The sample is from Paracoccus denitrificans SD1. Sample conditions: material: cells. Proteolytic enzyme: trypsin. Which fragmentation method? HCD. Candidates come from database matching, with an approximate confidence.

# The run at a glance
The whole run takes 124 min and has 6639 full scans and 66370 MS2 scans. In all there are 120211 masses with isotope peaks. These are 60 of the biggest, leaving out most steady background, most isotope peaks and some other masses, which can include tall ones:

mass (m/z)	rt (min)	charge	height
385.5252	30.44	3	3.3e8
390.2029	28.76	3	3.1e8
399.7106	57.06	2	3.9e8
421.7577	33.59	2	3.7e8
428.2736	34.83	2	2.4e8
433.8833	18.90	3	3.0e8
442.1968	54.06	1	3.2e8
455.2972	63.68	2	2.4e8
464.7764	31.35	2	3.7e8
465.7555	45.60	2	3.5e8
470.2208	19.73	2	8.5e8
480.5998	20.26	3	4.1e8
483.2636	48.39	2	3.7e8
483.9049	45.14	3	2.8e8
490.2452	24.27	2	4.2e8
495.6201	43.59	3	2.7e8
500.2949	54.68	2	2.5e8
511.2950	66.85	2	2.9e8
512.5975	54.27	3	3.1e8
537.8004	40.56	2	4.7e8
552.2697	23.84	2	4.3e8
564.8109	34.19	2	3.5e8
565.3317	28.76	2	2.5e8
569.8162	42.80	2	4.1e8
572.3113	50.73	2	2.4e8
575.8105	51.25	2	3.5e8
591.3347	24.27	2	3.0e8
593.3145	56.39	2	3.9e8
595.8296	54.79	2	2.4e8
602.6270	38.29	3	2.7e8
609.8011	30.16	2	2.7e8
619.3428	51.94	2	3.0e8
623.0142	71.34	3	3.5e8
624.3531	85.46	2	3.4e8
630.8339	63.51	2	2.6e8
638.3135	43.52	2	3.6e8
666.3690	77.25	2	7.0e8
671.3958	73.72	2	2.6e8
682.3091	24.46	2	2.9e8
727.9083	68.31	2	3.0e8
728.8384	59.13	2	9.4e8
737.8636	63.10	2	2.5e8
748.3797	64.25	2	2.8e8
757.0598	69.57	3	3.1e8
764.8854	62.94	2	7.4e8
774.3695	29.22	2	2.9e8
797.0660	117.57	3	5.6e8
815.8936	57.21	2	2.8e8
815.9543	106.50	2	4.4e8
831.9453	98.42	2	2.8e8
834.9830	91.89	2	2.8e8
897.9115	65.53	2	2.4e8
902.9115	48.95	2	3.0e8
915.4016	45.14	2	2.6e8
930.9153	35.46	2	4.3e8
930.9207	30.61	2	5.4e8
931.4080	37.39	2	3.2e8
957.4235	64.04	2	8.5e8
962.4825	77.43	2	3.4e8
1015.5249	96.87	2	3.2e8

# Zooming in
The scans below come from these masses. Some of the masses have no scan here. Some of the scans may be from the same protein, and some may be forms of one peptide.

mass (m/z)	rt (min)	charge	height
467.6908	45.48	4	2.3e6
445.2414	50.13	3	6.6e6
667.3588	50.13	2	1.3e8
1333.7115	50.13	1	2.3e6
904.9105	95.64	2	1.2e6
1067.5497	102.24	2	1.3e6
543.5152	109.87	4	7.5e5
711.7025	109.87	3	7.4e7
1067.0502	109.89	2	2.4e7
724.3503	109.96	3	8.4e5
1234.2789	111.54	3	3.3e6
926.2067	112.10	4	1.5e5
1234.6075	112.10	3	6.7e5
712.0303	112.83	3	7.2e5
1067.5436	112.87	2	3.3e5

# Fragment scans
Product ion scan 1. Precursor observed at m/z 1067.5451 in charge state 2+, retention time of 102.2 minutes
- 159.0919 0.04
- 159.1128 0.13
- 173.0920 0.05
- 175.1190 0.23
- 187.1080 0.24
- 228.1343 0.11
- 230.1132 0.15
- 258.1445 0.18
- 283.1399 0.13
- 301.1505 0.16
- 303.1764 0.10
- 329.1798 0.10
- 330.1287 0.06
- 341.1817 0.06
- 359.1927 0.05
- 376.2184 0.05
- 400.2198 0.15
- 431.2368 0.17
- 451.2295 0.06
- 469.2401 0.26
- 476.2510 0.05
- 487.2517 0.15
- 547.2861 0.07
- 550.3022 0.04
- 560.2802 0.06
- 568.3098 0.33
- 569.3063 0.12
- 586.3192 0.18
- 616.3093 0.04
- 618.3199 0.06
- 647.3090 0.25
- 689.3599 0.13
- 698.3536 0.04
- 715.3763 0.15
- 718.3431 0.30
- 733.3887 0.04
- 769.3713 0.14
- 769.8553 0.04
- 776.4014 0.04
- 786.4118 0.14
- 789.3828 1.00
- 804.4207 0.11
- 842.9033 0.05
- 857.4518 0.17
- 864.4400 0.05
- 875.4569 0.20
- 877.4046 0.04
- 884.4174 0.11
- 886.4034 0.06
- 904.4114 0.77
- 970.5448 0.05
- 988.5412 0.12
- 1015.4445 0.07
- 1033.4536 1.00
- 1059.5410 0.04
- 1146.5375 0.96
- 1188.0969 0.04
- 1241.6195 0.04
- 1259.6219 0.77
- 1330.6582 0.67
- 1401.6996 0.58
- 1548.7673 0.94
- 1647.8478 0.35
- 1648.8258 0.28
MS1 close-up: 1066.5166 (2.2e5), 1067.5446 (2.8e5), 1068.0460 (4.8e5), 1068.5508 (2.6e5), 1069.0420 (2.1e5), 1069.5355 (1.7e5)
Proposed peptides:
1. SVATQVFAALLEN[Deamidated]AASEQGAR, firm
From: ATP synthase gamma chain (atpG, A1B8N9)
Peak labels: y1 at 175.1190, y3 at 303.1764, y4 at 431.2368, y5 at 560.2802, y6 at 647.3090, y7 at 718.3431, y8 at 789.3828, y9 at 904.4114, y10 at 1033.4536, y11 at 1146.5375, y12 at 1259.6219, y13 at 1330.6582, y14 at 1401.6996, y15 at 1548.7673, y16 at 1647.8478, b2 at 187.1080, b3 at 258.1445, b4 at 359.1927, b5 at 487.2517, b6 at 586.3192, b7 at 733.3887, b8 at 804.4207, b9 at 875.4569, b10 at 988.5412, y9-H2O at 886.4034, y10-H2O at 1015.4445, y12-H2O at 1241.6195, b4-H2O at 341.1817, b5-H2O at 469.2401, b6-H2O at 568.3098, b7-H2O at 715.3763, b8-H2O at 786.4118, b9-H2O at 857.4518, b10-H2O at 970.5448, a2 at 159.1128, AT internal at 173.0920, QV internal at 228.1343, TQ internal at 230.1132, ATQ-H2O internal at 283.1399, ATQ internal at 301.1505, TQV internal at 329.1798, VATQ internal at 400.2198, TQVF internal at 476.2510

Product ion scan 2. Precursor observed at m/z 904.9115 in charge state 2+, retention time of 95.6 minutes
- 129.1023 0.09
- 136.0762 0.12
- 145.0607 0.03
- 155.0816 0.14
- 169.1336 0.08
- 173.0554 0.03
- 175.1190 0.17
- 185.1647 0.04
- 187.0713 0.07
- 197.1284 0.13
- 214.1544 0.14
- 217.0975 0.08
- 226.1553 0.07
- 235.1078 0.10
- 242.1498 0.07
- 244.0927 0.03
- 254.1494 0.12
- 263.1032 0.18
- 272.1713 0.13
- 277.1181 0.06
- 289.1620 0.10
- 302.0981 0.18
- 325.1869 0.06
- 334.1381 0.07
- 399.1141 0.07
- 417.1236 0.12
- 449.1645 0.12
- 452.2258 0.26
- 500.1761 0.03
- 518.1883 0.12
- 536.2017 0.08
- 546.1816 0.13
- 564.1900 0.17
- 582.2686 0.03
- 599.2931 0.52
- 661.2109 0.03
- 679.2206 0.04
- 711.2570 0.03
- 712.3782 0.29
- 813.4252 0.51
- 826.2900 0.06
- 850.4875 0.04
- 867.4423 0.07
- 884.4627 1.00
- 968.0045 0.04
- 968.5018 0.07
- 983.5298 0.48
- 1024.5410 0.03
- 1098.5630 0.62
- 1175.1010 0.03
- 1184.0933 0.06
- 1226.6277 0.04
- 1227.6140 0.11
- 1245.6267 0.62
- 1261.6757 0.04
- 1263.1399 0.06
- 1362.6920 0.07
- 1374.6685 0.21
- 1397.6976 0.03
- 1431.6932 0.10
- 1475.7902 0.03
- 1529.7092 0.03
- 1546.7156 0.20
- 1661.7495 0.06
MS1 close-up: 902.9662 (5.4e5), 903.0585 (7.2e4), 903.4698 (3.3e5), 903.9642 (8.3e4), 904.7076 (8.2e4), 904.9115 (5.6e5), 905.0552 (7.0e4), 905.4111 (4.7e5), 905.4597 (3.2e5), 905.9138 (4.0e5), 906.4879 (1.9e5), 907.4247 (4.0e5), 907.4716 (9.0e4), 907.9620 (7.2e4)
Proposed peptides:
1. FDN[Deamidated]GEFDVATLFYNR, firm
From: ATP synthase gamma chain (atpG, A1B8N9)
Peak labels: y1 at 175.1190, y2 at 289.1620, y3 at 452.2258, y4 at 599.2931, y5 at 712.3782, y6 at 813.4252, y7 at 884.4627, y8 at 983.5298, y9 at 1098.5630, y10 at 1245.6267, y11 at 1374.6685, y12 at 1431.6932, y13 at 1546.7156, y14 at 1661.7495, b2 at 263.1032, b5 at 564.1900, b6 at 711.2570, b7 at 826.2900, y4-NH3 at 582.2686, y7-NH3 at 867.4423, y10-H2O at 1227.6140, b5-H2O at 546.1816, a2 at 235.1078, a5 at 536.2017, N[Deamidated]G-CO internal at 145.0607, N[Deamidated]G internal at 173.0554, GE internal at 187.0713, EF internal at 277.1181, N[Deamidated]GE internal at 302.0981, GEF internal at 334.1381, DN[Deamidated]GE internal at 417.1236, N[Deamidated]GEF internal at 449.1645, imm(Y) at 136.0762

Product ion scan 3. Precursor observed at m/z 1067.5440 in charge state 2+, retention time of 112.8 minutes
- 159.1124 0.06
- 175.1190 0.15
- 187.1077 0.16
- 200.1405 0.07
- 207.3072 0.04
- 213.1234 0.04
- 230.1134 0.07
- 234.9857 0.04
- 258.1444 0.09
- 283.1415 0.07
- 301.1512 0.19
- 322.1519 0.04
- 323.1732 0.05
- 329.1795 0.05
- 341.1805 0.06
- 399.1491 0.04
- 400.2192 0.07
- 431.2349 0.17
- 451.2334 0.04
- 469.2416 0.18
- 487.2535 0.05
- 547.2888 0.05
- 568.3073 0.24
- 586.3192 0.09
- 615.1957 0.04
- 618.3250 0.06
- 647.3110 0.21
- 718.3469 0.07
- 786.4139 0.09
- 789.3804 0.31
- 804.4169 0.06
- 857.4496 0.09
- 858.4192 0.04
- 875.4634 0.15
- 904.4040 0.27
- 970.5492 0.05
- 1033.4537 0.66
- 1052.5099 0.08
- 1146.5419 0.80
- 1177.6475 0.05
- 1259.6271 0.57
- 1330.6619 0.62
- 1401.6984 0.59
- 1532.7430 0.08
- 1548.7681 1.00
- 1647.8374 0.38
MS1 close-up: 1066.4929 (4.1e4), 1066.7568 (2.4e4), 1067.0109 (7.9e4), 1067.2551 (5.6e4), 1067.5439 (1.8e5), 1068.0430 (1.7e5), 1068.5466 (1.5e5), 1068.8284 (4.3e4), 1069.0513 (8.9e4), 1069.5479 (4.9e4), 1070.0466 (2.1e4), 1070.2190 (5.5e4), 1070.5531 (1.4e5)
Same precursor as scan 1, but 11 min later. Recurring here: that scan's y9, y10, y11, y12, y13, y14, y15 and y16.
Proposed peptides:
1. SVATQVFAALLEN[Deamidated]AASEQGAR, firm
From: ATP synthase gamma chain (atpG, A1B8N9)
Peak labels: y1 at 175.1190, y4 at 431.2349, y6 at 647.3110, y7 at 718.3469, y8 at 789.3804, y9 at 904.4040, y10 at 1033.4537, y11 at 1146.5419, y12 at 1259.6271, y13 at 1330.6619, y14 at 1401.6984, y15 at 1548.7681, y16 at 1647.8374, b2 at 187.1077, b3 at 258.1444, b5 at 487.2535, b6 at 586.3192, b8 at 804.4169, b9 at 875.4634, b4-H2O at 341.1805, b5-H2O at 469.2416, b6-H2O at 568.3073, b8-H2O at 786.4139, b9-H2O at 857.4496, a2 at 159.1124, TQ internal at 230.1134, ATQ-H2O internal at 283.1415, ATQ internal at 301.1512, TQV internal at 329.1795, VATQ internal at 400.2192

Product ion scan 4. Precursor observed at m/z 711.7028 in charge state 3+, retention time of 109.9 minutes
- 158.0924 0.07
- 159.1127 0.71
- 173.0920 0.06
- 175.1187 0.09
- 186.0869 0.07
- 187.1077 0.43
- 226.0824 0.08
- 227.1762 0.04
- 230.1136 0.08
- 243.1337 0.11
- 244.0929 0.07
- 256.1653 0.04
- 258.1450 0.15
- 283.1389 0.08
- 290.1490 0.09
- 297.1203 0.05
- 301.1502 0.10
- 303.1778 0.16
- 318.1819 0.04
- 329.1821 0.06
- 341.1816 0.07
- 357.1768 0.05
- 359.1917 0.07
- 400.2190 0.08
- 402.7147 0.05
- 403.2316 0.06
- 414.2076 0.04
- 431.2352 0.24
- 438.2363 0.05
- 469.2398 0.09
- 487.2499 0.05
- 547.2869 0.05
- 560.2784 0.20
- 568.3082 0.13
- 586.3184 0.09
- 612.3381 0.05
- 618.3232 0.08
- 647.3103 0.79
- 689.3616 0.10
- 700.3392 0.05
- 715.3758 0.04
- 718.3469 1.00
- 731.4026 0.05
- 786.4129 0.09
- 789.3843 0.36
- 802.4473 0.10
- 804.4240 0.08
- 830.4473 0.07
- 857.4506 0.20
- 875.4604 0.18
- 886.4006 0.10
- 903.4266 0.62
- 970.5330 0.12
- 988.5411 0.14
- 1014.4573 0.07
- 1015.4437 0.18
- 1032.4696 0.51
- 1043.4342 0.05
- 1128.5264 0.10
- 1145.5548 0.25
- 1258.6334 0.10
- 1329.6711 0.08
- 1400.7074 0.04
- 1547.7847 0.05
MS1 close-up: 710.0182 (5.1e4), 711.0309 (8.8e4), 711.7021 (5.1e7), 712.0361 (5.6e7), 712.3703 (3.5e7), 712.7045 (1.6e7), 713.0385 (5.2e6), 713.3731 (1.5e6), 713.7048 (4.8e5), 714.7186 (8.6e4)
Relative to scan 3, the neutral mass is about 0.99 Da lighter. The peaks in common include scan 3's b6, b8, b9, y1, y4, y6, y7 and y8. Shifted by that mass: scan 3's y9 to 903.4266, y10 to 1032.4696, y11 to 1145.5548, y12 to 1258.6334, y13 to 1329.6711.
Proposed peptides:
1. SVATQVFAALLENAASEQGAR, firm
From: ATP synthase gamma chain (atpG, A1B8N9)
Peak labels: y1 at 175.1187, y3 at 303.1778, y4 at 431.2352, y5 at 560.2784, y6 at 647.3103, y7 at 718.3469, y8 at 789.3843, y9 at 903.4266, y10 at 1032.4696, y11 at 1145.5548, y12 at 1258.6334, y13 at 1329.6711, y14 at 1400.7074, y15 at 1547.7847, b2 at 187.1077, b3 at 258.1450, b4 at 359.1917, b5 at 487.2499, b6 at 586.3184, b8 at 804.4240, b9 at 875.4604, b10 at 988.5411, y1-NH3 at 158.0924, y4-NH3 at 414.2076, y7-H2O at 700.3392, y9-NH3 at 886.4006, y10-H2O at 1014.4573, y10-NH3 at 1015.4437, y11-NH3 at 1128.5264, b4-H2O at 341.1816, b5-H2O at 469.2398, b6-H2O at 568.3082, b7-H2O at 715.3758, b8-H2O at 786.4129, b9-H2O at 857.4506, b10-H2O at 970.5330, a2 at 159.1127, AT internal at 173.0920, NA internal at 186.0869, EN-H2O internal at 226.0824, LL internal at 227.1762, TQ internal at 230.1136, LE internal at 243.1337, EN internal at 244.0929, AAL internal at 256.1653, ATQ-H2O internal at 283.1389, FAA internal at 290.1490, ATQ internal at 301.1502, VFA internal at 318.1819, TQV internal at 329.1821, LEN internal at 357.1768, VATQ internal at 400.2190, FAAL internal at 403.2316

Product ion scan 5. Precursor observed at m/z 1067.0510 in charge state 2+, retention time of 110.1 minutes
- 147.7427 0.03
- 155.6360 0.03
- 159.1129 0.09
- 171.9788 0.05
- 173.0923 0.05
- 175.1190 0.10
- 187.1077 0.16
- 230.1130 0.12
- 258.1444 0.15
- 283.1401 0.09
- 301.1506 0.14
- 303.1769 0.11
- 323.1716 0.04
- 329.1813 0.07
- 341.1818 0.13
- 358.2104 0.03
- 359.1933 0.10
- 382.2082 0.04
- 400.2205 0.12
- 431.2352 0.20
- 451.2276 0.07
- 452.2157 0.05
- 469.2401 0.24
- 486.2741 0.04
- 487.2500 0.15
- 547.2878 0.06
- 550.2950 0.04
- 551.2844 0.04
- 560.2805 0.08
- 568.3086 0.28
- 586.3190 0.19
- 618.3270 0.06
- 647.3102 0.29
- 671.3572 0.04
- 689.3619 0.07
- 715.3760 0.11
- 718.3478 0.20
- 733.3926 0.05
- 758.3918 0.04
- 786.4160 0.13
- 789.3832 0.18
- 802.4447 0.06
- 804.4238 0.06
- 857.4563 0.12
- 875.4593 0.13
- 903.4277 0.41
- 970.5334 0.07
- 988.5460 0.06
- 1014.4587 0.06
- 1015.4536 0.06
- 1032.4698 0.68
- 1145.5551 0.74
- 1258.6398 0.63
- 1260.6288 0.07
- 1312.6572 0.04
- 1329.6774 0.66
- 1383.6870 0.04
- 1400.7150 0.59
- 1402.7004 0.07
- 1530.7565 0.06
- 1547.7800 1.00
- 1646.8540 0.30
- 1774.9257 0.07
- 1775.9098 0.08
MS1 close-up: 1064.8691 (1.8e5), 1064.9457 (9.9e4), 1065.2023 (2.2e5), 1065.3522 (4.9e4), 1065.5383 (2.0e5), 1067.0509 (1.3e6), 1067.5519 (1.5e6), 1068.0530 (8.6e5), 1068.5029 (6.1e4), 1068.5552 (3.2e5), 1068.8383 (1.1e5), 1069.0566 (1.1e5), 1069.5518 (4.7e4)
Same neutral mass as scan 4, at another charge and at about the same time. Shared peaks include that scan's y8, y9, y10, y11, y12, y13, y14 and y15.
Proposed peptides:
1. SVATQVFAALLENAASEQGAR, firm
From: ATP synthase gamma chain (atpG, A1B8N9)
Peak labels: y1 at 175.1190, y3 at 303.1769, y4 at 431.2352, y5 at 560.2805, y6 at 647.3102, y7 at 718.3478, y8 at 789.3832, y9 at 903.4277, y10 at 1032.4698, y11 at 1145.5551, y12 at 1258.6398, y13 at 1329.6774, y14 at 1400.7150, y15 at 1547.7800, y16 at 1646.8540, b2 at 187.1077, b3 at 258.1444, b4 at 359.1933, b5 at 487.2500, b6 at 586.3190, b7 at 733.3926, b8 at 804.4238, b9 at 875.4593, b10 at 988.5460, y10-H2O at 1014.4587, y13-NH3 at 1312.6572, y14-NH3 at 1383.6870, y15-NH3 at 1530.7565, b4-H2O at 341.1818, b5-H2O at 469.2401, b6-H2O at 568.3086, b7-H2O at 715.3760, b8-H2O at 786.4160, b9-H2O at 857.4563, b10-H2O at 970.5334, a2 at 159.1129, AT internal at 173.0923, TQ internal at 230.1130, ATQ-H2O internal at 283.1401, ATQ internal at 301.1506, TQV internal at 329.1813, VATQ internal at 400.2205, y10-H2O iso1 at 1015.4536

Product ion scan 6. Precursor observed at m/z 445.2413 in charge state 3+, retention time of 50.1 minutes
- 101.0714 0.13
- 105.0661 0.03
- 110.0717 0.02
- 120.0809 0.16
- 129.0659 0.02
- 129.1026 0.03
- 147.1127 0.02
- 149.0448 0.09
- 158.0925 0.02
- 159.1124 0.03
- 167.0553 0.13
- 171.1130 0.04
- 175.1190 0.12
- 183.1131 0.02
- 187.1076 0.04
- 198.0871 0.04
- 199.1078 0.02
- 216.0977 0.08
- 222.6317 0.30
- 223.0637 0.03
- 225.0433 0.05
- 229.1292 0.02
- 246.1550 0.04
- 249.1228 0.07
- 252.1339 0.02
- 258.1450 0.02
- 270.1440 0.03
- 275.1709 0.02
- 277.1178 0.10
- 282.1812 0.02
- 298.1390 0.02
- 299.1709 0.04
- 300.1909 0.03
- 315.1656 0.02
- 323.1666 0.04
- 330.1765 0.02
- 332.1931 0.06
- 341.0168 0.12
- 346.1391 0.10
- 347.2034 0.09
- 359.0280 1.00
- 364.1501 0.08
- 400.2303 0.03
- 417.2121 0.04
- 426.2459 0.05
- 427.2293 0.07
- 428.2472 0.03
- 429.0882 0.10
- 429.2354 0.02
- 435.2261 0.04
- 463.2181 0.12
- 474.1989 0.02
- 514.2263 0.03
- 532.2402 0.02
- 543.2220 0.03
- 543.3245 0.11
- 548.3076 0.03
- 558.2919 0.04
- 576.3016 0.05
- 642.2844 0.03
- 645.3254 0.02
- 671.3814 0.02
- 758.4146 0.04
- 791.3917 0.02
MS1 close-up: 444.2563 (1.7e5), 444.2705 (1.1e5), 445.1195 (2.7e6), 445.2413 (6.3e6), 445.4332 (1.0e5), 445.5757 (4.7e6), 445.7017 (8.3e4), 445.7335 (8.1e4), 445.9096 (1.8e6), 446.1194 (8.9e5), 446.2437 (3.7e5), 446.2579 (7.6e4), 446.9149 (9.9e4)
Proposed peptides:
1. FESVISQVPTAR, firm
From: ATP synthase gamma chain (atpG, A1B8N9)
Peak labels: y1 at 175.1190, y2 at 246.1550, y3 at 347.2034, y4^2+ at 222.6317, y5 at 543.3245, y6 at 671.3814, y7 at 758.4146, b2 at 277.1178, b3 at 364.1501, b4 at 463.2181, b5 at 576.3016, b7 at 791.3917, y1-NH3 at 158.0925, y2-NH3 at 229.1292, y3-NH3 at 330.1765, y4-H2O at 426.2459, y4-NH3 at 427.2293, b3-H2O at 346.1391, b5-H2O at 558.2919, b6-H2O at 645.3254, a2 at 249.1228, a4 at 435.2261, a5 at 548.3076, PTA-H2O internal at 252.1339, PTA internal at 270.1440, SVI-H2O internal at 282.1812, SVI internal at 300.1909, SQV internal at 315.1656, VISQ internal at 428.2472, ESVI internal at 429.2354, imm(Q) at 101.0714, imm(F) at 120.0809

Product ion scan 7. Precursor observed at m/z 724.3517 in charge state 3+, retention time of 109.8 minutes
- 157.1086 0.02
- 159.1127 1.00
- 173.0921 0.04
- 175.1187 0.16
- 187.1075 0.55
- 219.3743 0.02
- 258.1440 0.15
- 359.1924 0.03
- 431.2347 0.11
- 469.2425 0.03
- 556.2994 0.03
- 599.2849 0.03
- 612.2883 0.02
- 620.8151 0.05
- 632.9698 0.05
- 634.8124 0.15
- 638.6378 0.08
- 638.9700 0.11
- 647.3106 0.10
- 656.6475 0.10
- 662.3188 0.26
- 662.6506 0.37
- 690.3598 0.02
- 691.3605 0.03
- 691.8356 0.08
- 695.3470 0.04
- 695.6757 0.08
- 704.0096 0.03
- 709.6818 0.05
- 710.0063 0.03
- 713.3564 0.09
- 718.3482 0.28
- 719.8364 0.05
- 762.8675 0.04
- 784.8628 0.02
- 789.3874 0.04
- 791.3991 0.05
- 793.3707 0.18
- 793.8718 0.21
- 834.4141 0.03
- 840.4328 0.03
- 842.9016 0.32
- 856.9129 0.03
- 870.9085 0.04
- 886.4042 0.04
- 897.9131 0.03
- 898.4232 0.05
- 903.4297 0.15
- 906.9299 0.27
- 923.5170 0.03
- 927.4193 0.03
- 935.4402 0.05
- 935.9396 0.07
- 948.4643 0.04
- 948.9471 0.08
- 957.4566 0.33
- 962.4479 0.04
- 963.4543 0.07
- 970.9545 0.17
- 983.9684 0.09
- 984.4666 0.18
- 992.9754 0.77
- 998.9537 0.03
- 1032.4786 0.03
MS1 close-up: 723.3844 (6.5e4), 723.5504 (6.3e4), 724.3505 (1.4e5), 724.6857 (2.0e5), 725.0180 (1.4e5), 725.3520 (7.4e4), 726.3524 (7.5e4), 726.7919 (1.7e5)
Compared with scan 5, this peptide measures about 37.95 Da heavier. The peaks in common include scan 5's b3, b4, y1, y4, y6, y7, y8 and y9.
Proposed peptides:
1. SVATQVFAALLENAASEQGAR and a calcium ion in place of two protons (+37.947 Da), position not fixed by the fragments, good
From: ATP synthase gamma chain (atpG, A1B8N9)
Peak labels: y1 at 175.1187, y4 at 431.2347, y6 at 647.3106, y7 at 718.3482, y8 at 789.3874, y9 at 903.4297, y14^2+ at 719.8364, y15^2+ at 793.3707, y16^2+ at 842.9016, y17^2+ at 906.9299, y18^2+ at 957.4566, y18^3+ at 638.6378, y19^2+ at 992.9754, y19^3+ at 662.3188, b2 at 187.1075, b3 at 258.1440, b4 at 359.1924, y1-H2O at 157.1086, y9-NH3 at 886.4042, y15-NH3^2+ at 784.8628, y17-NH3^2+ at 898.4232, y18-NH3^2+ at 948.9471, y19-H2O^2+ at 983.9684, y19-NH3^2+ at 984.4666, b5-H2O at 469.2425, a2 at 159.1127, AT internal at 173.0921, y18^3+ iso1 at 638.9700, y19^3+ iso1 at 662.6506, y15^2+ iso1 at 793.8718

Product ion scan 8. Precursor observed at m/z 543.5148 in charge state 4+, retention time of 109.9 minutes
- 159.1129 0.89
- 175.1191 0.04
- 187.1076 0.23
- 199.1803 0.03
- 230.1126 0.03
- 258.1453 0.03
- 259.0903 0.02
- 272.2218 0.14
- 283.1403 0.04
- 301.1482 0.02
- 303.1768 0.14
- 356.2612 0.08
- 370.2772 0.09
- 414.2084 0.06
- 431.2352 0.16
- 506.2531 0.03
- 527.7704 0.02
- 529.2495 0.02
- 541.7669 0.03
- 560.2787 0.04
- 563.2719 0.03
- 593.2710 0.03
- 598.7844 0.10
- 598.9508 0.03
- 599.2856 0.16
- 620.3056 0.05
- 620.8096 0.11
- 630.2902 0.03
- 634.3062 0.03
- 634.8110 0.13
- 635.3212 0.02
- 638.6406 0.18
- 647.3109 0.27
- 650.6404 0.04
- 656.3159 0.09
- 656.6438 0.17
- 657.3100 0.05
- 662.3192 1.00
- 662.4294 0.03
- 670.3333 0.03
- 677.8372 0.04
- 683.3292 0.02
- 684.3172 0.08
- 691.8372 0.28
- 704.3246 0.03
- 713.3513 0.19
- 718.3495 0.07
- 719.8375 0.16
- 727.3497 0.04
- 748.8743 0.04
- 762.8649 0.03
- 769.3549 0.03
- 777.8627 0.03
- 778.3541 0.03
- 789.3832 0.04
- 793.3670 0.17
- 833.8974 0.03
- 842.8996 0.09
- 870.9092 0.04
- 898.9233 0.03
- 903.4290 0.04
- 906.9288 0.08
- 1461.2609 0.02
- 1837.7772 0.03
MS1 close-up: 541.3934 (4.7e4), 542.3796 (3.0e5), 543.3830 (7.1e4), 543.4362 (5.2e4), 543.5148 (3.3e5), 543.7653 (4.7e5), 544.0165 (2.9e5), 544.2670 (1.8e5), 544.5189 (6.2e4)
Same neutral mass as scan 7, in a different charge state and at about the same time. Shared peaks include that scan's y6, y7, y8, y9, y14^2+, y15^2+, y16^2+ and y17^2+.
Proposed peptides:
1. SVATQVFAALLENAASEQGAR with a calcium ion in place of two protons (+37.947 Da); the site is not settled, good
From: ATP synthase gamma chain (atpG, A1B8N9)
Peak labels: y1 at 175.1191, y3 at 303.1768, y4 at 431.2352, y5 at 560.2787, y6 at 647.3109, y7 at 718.3495, y8 at 789.3832, y9 at 903.4290, y13^2+ at 684.3172, y14^2+ at 719.8375, y15^2+ at 793.3670, y16^2+ at 842.8996, y17^2+ at 906.9288, b2 at 187.1076, b3 at 258.1453, y4-NH3 at 414.2084, y6-NH3 at 630.2902, y16-H2O^2+ at 833.8974, a2 at 159.1129, TQ internal at 230.1126, ATQ-H2O internal at 283.1403, ATQ internal at 301.1482

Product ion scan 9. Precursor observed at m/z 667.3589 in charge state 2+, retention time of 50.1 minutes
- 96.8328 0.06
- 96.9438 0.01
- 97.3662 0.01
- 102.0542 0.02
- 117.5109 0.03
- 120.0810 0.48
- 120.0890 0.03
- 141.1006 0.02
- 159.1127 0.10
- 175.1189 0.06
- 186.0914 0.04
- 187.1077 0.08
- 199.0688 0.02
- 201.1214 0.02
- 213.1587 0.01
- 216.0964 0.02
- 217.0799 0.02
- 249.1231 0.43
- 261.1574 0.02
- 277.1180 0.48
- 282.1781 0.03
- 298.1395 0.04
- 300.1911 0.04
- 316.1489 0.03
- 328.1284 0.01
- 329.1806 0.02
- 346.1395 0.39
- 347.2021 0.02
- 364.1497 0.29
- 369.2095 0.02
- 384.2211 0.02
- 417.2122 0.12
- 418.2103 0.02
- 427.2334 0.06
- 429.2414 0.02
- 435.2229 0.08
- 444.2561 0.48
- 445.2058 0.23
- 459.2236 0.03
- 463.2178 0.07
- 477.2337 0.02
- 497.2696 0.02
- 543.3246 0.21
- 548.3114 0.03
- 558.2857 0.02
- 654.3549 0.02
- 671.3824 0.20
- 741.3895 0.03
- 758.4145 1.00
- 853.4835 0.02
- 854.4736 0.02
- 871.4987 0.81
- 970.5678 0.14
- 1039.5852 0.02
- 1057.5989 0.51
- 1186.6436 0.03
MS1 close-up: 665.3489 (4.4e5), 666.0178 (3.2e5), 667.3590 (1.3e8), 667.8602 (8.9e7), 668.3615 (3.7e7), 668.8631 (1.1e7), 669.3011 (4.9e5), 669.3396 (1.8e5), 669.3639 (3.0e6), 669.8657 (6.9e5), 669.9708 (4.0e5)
The same neutral mass as scan 6, in a different charge state and at about the same time. Recurring here: that scan's b2, b3, b4, y1, y3, y5, y6 and y7.
Proposed peptides:
1. FESVISQVPTAR, firm
From: ATP synthase gamma chain (atpG, A1B8N9)
Peak labels: y1 at 175.1189, y3 at 347.2021, y4 at 444.2561, y5 at 543.3246, y6 at 671.3824, y7 at 758.4145, y8 at 871.4987, y9 at 970.5678, y10 at 1057.5989, y11 at 1186.6436, b2 at 277.1180, b3 at 364.1497, b4 at 463.2178, y4-NH3 at 427.2334, y6-NH3 at 654.3549, y7-NH3 at 741.3895, y8-H2O at 853.4835, y8-NH3 at 854.4736, y10-H2O at 1039.5852, b3-H2O at 346.1395, b4-H2O at 445.2058, b5-H2O at 558.2857, a2 at 249.1231, a4 at 435.2229, SV-CO internal at 159.1127, SV internal at 187.1077, IS internal at 201.1214, VI internal at 213.1587, SQ internal at 216.0964, ES internal at 217.0799, ESV-H2O internal at 298.1395, SVI internal at 300.1911, ESV internal at 316.1489, ISQ internal at 329.1806, imm(E) at 102.0542, imm(F) at 120.0810

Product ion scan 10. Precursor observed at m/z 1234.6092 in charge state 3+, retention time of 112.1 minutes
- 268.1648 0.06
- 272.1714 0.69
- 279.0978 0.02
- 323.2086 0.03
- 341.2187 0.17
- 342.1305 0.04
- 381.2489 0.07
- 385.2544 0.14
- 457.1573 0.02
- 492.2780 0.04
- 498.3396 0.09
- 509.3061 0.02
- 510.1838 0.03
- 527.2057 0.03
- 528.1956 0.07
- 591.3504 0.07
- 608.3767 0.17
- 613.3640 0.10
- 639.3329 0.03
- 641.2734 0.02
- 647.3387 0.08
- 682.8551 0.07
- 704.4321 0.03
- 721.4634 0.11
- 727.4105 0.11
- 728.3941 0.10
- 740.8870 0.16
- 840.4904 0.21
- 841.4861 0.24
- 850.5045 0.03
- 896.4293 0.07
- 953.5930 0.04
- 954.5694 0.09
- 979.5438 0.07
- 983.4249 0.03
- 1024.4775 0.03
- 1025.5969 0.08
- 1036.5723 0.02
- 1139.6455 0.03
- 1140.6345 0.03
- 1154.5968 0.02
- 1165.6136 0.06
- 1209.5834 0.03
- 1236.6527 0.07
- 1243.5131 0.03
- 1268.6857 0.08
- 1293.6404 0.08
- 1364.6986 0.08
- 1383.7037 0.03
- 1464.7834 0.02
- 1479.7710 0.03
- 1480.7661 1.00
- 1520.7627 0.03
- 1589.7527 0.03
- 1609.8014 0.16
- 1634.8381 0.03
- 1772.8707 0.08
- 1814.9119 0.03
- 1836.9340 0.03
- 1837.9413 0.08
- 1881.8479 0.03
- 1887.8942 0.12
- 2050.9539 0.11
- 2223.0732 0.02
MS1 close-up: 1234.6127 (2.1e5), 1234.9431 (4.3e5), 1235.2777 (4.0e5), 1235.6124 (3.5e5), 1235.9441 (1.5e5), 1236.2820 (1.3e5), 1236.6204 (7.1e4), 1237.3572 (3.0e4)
Proposed peptides:
1. QVIPAVIEEGEAGASSLYDYEPDENAILN[Deamidated]DLLPR, good
From: ATP synthase gamma chain (atpG, A1B8N9)
Peak labels: y2 at 272.1714, y3 at 385.2544, y4 at 498.3396, y5 at 613.3640, y6 at 728.3941, y7 at 841.4861, y8 at 954.5694, y9 at 1025.5969, y10 at 1139.6455, y11 at 1268.6857, y12 at 1383.7037, y13 at 1480.7661, y13^2+ at 740.8870, y14 at 1609.8014, y15 at 1772.8707, y16 at 1887.8942, y17 at 2050.9539, b3 at 341.2187, b5 at 509.3061, b6 at 608.3767, b7 at 721.4634, b8 at 850.5045, b9 at 979.5438, b10 at 1036.5723, b11 at 1165.6136, b12 at 1236.6527, b14 at 1364.6986, b18 at 1814.9119, b3-H2O at 323.2086, b5-NH3 at 492.2780, b6-NH3 at 591.3504, b7-NH3 at 704.4321, b16-H2O at 1520.7627, b17-NH3 at 1634.8381, PAV internal at 268.1648, YD internal at 279.0978, EPD internal at 342.1305, VIPA internal at 381.2489, PDENA internal at 527.2057, PAVIEE internal at 639.3329

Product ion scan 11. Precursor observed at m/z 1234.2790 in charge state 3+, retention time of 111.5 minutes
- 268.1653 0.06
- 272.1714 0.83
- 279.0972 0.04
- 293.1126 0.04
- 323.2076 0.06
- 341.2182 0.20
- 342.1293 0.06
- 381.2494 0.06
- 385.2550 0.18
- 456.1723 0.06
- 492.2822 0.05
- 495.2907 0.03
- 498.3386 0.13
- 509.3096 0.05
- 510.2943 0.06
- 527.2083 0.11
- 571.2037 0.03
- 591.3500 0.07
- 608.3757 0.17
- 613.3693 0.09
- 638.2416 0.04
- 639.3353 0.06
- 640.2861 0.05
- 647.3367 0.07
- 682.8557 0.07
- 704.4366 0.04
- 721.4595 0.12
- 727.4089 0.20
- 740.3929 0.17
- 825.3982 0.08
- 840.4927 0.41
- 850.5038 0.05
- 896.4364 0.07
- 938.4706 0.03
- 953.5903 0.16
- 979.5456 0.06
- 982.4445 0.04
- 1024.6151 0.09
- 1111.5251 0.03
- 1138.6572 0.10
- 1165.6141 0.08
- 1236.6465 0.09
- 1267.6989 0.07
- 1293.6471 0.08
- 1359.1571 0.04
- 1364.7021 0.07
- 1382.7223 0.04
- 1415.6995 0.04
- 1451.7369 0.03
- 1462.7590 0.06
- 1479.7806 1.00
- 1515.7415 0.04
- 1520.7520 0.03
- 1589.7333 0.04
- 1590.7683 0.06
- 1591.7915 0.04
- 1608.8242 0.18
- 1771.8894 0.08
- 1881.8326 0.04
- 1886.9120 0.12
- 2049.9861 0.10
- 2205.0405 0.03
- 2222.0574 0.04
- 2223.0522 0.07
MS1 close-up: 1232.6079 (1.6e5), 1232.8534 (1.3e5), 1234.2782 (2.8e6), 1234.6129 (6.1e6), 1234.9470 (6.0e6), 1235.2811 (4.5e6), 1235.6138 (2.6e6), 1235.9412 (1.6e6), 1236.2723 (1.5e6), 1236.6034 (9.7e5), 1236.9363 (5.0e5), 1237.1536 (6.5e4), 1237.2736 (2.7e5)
Compared with scan 10, the neutral mass is about 0.99 Da lighter. The peaks in common include that scan's b9, b11, b12, b14, y2, y3, y4 and y5. Shifted by that mass: that scan's y6 to 727.4089, y7 to 840.4927, y9 to 1024.6151, y10 to 1138.6572, y11 to 1267.6989.
Proposed peptides:
1. QVIPAVIEEGEAGASSLYDYEPDENAILNDLLPR, firm
From: ATP synthase gamma chain (atpG, A1B8N9)
Peak labels: y2 at 272.1714, y3 at 385.2550, y4 at 498.3386, y5 at 613.3693, y6 at 727.4089, y7 at 840.4927, y9 at 1024.6151, y10 at 1138.6572, y11 at 1267.6989, y12 at 1382.7223, y13 at 1479.7806, y13^2+ at 740.3929, y14 at 1608.8242, y15 at 1771.8894, y16 at 1886.9120, y17 at 2049.9861, b3 at 341.2182, b5 at 509.3096, b6 at 608.3757, b7 at 721.4595, b8 at 850.5038, b9 at 979.5456, b11 at 1165.6141, b12 at 1236.6465, b14 at 1364.7021, b15 at 1451.7369, b21 at 2222.0574, y12-H2O^2+ at 682.8557, y13-NH3 at 1462.7590, y14-NH3 at 1591.7915, b3-H2O at 323.2076, b5-NH3 at 492.2822, b6-NH3 at 591.3500, b7-NH3 at 704.4366, b16-H2O at 1520.7520, b21-NH3 at 2205.0405, PAV internal at 268.1653, YD internal at 279.0972, YE internal at 293.1126, EPD internal at 342.1293, VIPA internal at 381.2494, PDEN internal at 456.1723, PAVIE internal at 510.2943, PDENA internal at 527.2083, YDYE internal at 571.2037, PAVIEE internal at 639.3353, b21 iso1 at 2223.0522

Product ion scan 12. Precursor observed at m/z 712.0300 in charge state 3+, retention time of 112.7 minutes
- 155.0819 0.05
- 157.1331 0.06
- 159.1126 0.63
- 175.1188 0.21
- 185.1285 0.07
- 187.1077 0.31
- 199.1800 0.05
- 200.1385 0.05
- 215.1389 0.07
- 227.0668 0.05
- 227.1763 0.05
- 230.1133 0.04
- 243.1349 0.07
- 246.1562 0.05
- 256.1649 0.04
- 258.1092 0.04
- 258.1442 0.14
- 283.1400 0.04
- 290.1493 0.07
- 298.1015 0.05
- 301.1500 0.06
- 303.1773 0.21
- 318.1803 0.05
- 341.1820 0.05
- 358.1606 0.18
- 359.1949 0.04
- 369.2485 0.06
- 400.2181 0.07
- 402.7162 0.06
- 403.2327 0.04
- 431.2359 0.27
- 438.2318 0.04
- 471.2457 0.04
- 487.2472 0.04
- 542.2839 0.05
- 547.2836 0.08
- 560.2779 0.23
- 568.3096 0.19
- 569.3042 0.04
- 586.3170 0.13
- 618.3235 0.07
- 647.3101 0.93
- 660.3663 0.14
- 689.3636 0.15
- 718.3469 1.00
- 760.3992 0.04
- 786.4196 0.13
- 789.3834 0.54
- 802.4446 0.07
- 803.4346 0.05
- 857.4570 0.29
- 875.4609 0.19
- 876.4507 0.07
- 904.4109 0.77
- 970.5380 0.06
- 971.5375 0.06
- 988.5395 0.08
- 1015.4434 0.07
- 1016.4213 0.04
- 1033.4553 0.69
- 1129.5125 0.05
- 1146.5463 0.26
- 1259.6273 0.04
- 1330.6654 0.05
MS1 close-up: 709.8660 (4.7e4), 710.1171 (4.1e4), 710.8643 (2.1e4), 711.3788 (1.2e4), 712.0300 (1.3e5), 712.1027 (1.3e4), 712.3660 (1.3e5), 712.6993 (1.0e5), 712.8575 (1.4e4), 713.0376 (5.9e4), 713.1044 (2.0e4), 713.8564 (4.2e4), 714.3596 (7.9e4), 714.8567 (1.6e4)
The same neutral mass as scan 3, at another charge and at about the same time. Recurring here: scan 3's y6, y7, y8, y9, y10, y11, y12 and y13.
Proposed peptides:
1. SVATQVFAALLEN[Deamidated]AASEQGAR, firm
From: ATP synthase gamma chain (atpG, A1B8N9)
Peak labels: y1 at 175.1188, y2 at 246.1562, y3 at 303.1773, y4 at 431.2359, y5 at 560.2779, y6 at 647.3101, y7 at 718.3469, y8 at 789.3834, y9 at 904.4109, y10 at 1033.4553, y11 at 1146.5463, y12 at 1259.6273, y13 at 1330.6654, b2 at 187.1077, b3 at 258.1442, b4 at 359.1949, b5 at 487.2472, b6 at 586.3170, b9 at 875.4609, b10 at 988.5395, y10-H2O at 1015.4434, y10-NH3 at 1016.4213, y11-NH3 at 1129.5125, b4-H2O at 341.1820, b6-H2O at 568.3096, b8-H2O at 786.4196, b9-H2O at 857.4570, b10-H2O at 970.5380, a2 at 159.1126, AL-CO internal at 157.1331, AL internal at 185.1285, LL-CO internal at 199.1800, LE-CO internal at 215.1389, LL internal at 227.1763, TQ internal at 230.1133, LE internal at 243.1349, AAL internal at 256.1649, EQ internal at 258.1092, ATQ-H2O internal at 283.1400, FAA internal at 290.1493, ATQ internal at 301.1500, VFA internal at 318.1803, LEN[Deamidated] internal at 358.1606, AALL internal at 369.2485, VATQ internal at 400.2181, FAAL internal at 403.2327, LLEN[Deamidated] internal at 471.2457, b10-H2O iso1 at 971.5375

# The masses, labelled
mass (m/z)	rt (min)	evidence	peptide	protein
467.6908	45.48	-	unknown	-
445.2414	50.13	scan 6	FESVISQVPTAR	atpG
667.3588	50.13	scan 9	FESVISQVPTAR	atpG
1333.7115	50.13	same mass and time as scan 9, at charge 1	FESVISQVPTAR	atpG
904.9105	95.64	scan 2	FDN[Deamidated]GEFDVATLFYNR	atpG
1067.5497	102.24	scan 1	SVATQVFAALLEN[Deamidated]AASEQGAR	atpG
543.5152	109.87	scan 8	SVATQVFAALLENAASEQGAR, carrying a calcium ion in place of two protons (+37.947 Da) at an undetermined site	atpG
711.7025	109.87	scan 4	SVATQVFAALLENAASEQGAR	atpG
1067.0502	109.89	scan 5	SVATQVFAALLENAASEQGAR	atpG
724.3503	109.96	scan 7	SVATQVFAALLENAASEQGAR with a calcium ion in place of two protons (+37.947 Da) (unlocalised)	atpG
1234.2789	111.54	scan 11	QVIPAVIEEGEAGASSLYDYEPDENAILNDLLPR	atpG
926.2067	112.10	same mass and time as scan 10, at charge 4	QVIPAVIEEGEAGASSLYDYEPDENAILN[Deamidated]DLLPR	atpG
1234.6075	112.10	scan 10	QVIPAVIEEGEAGASSLYDYEPDENAILN[Deamidated]DLLPR	atpG
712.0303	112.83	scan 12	SVATQVFAALLEN[Deamidated]AASEQGAR	atpG
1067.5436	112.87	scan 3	SVATQVFAALLEN[Deamidated]AASEQGAR	atpG

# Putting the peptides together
- Scans 1, 2, 3, 4, 5, 6, 7, 8, 9, 10, 11 and 12: 4 peptides of ATP synthase gamma chain (atpG, A1B8N9). These scans cover residues 165-246 of its 290 residues.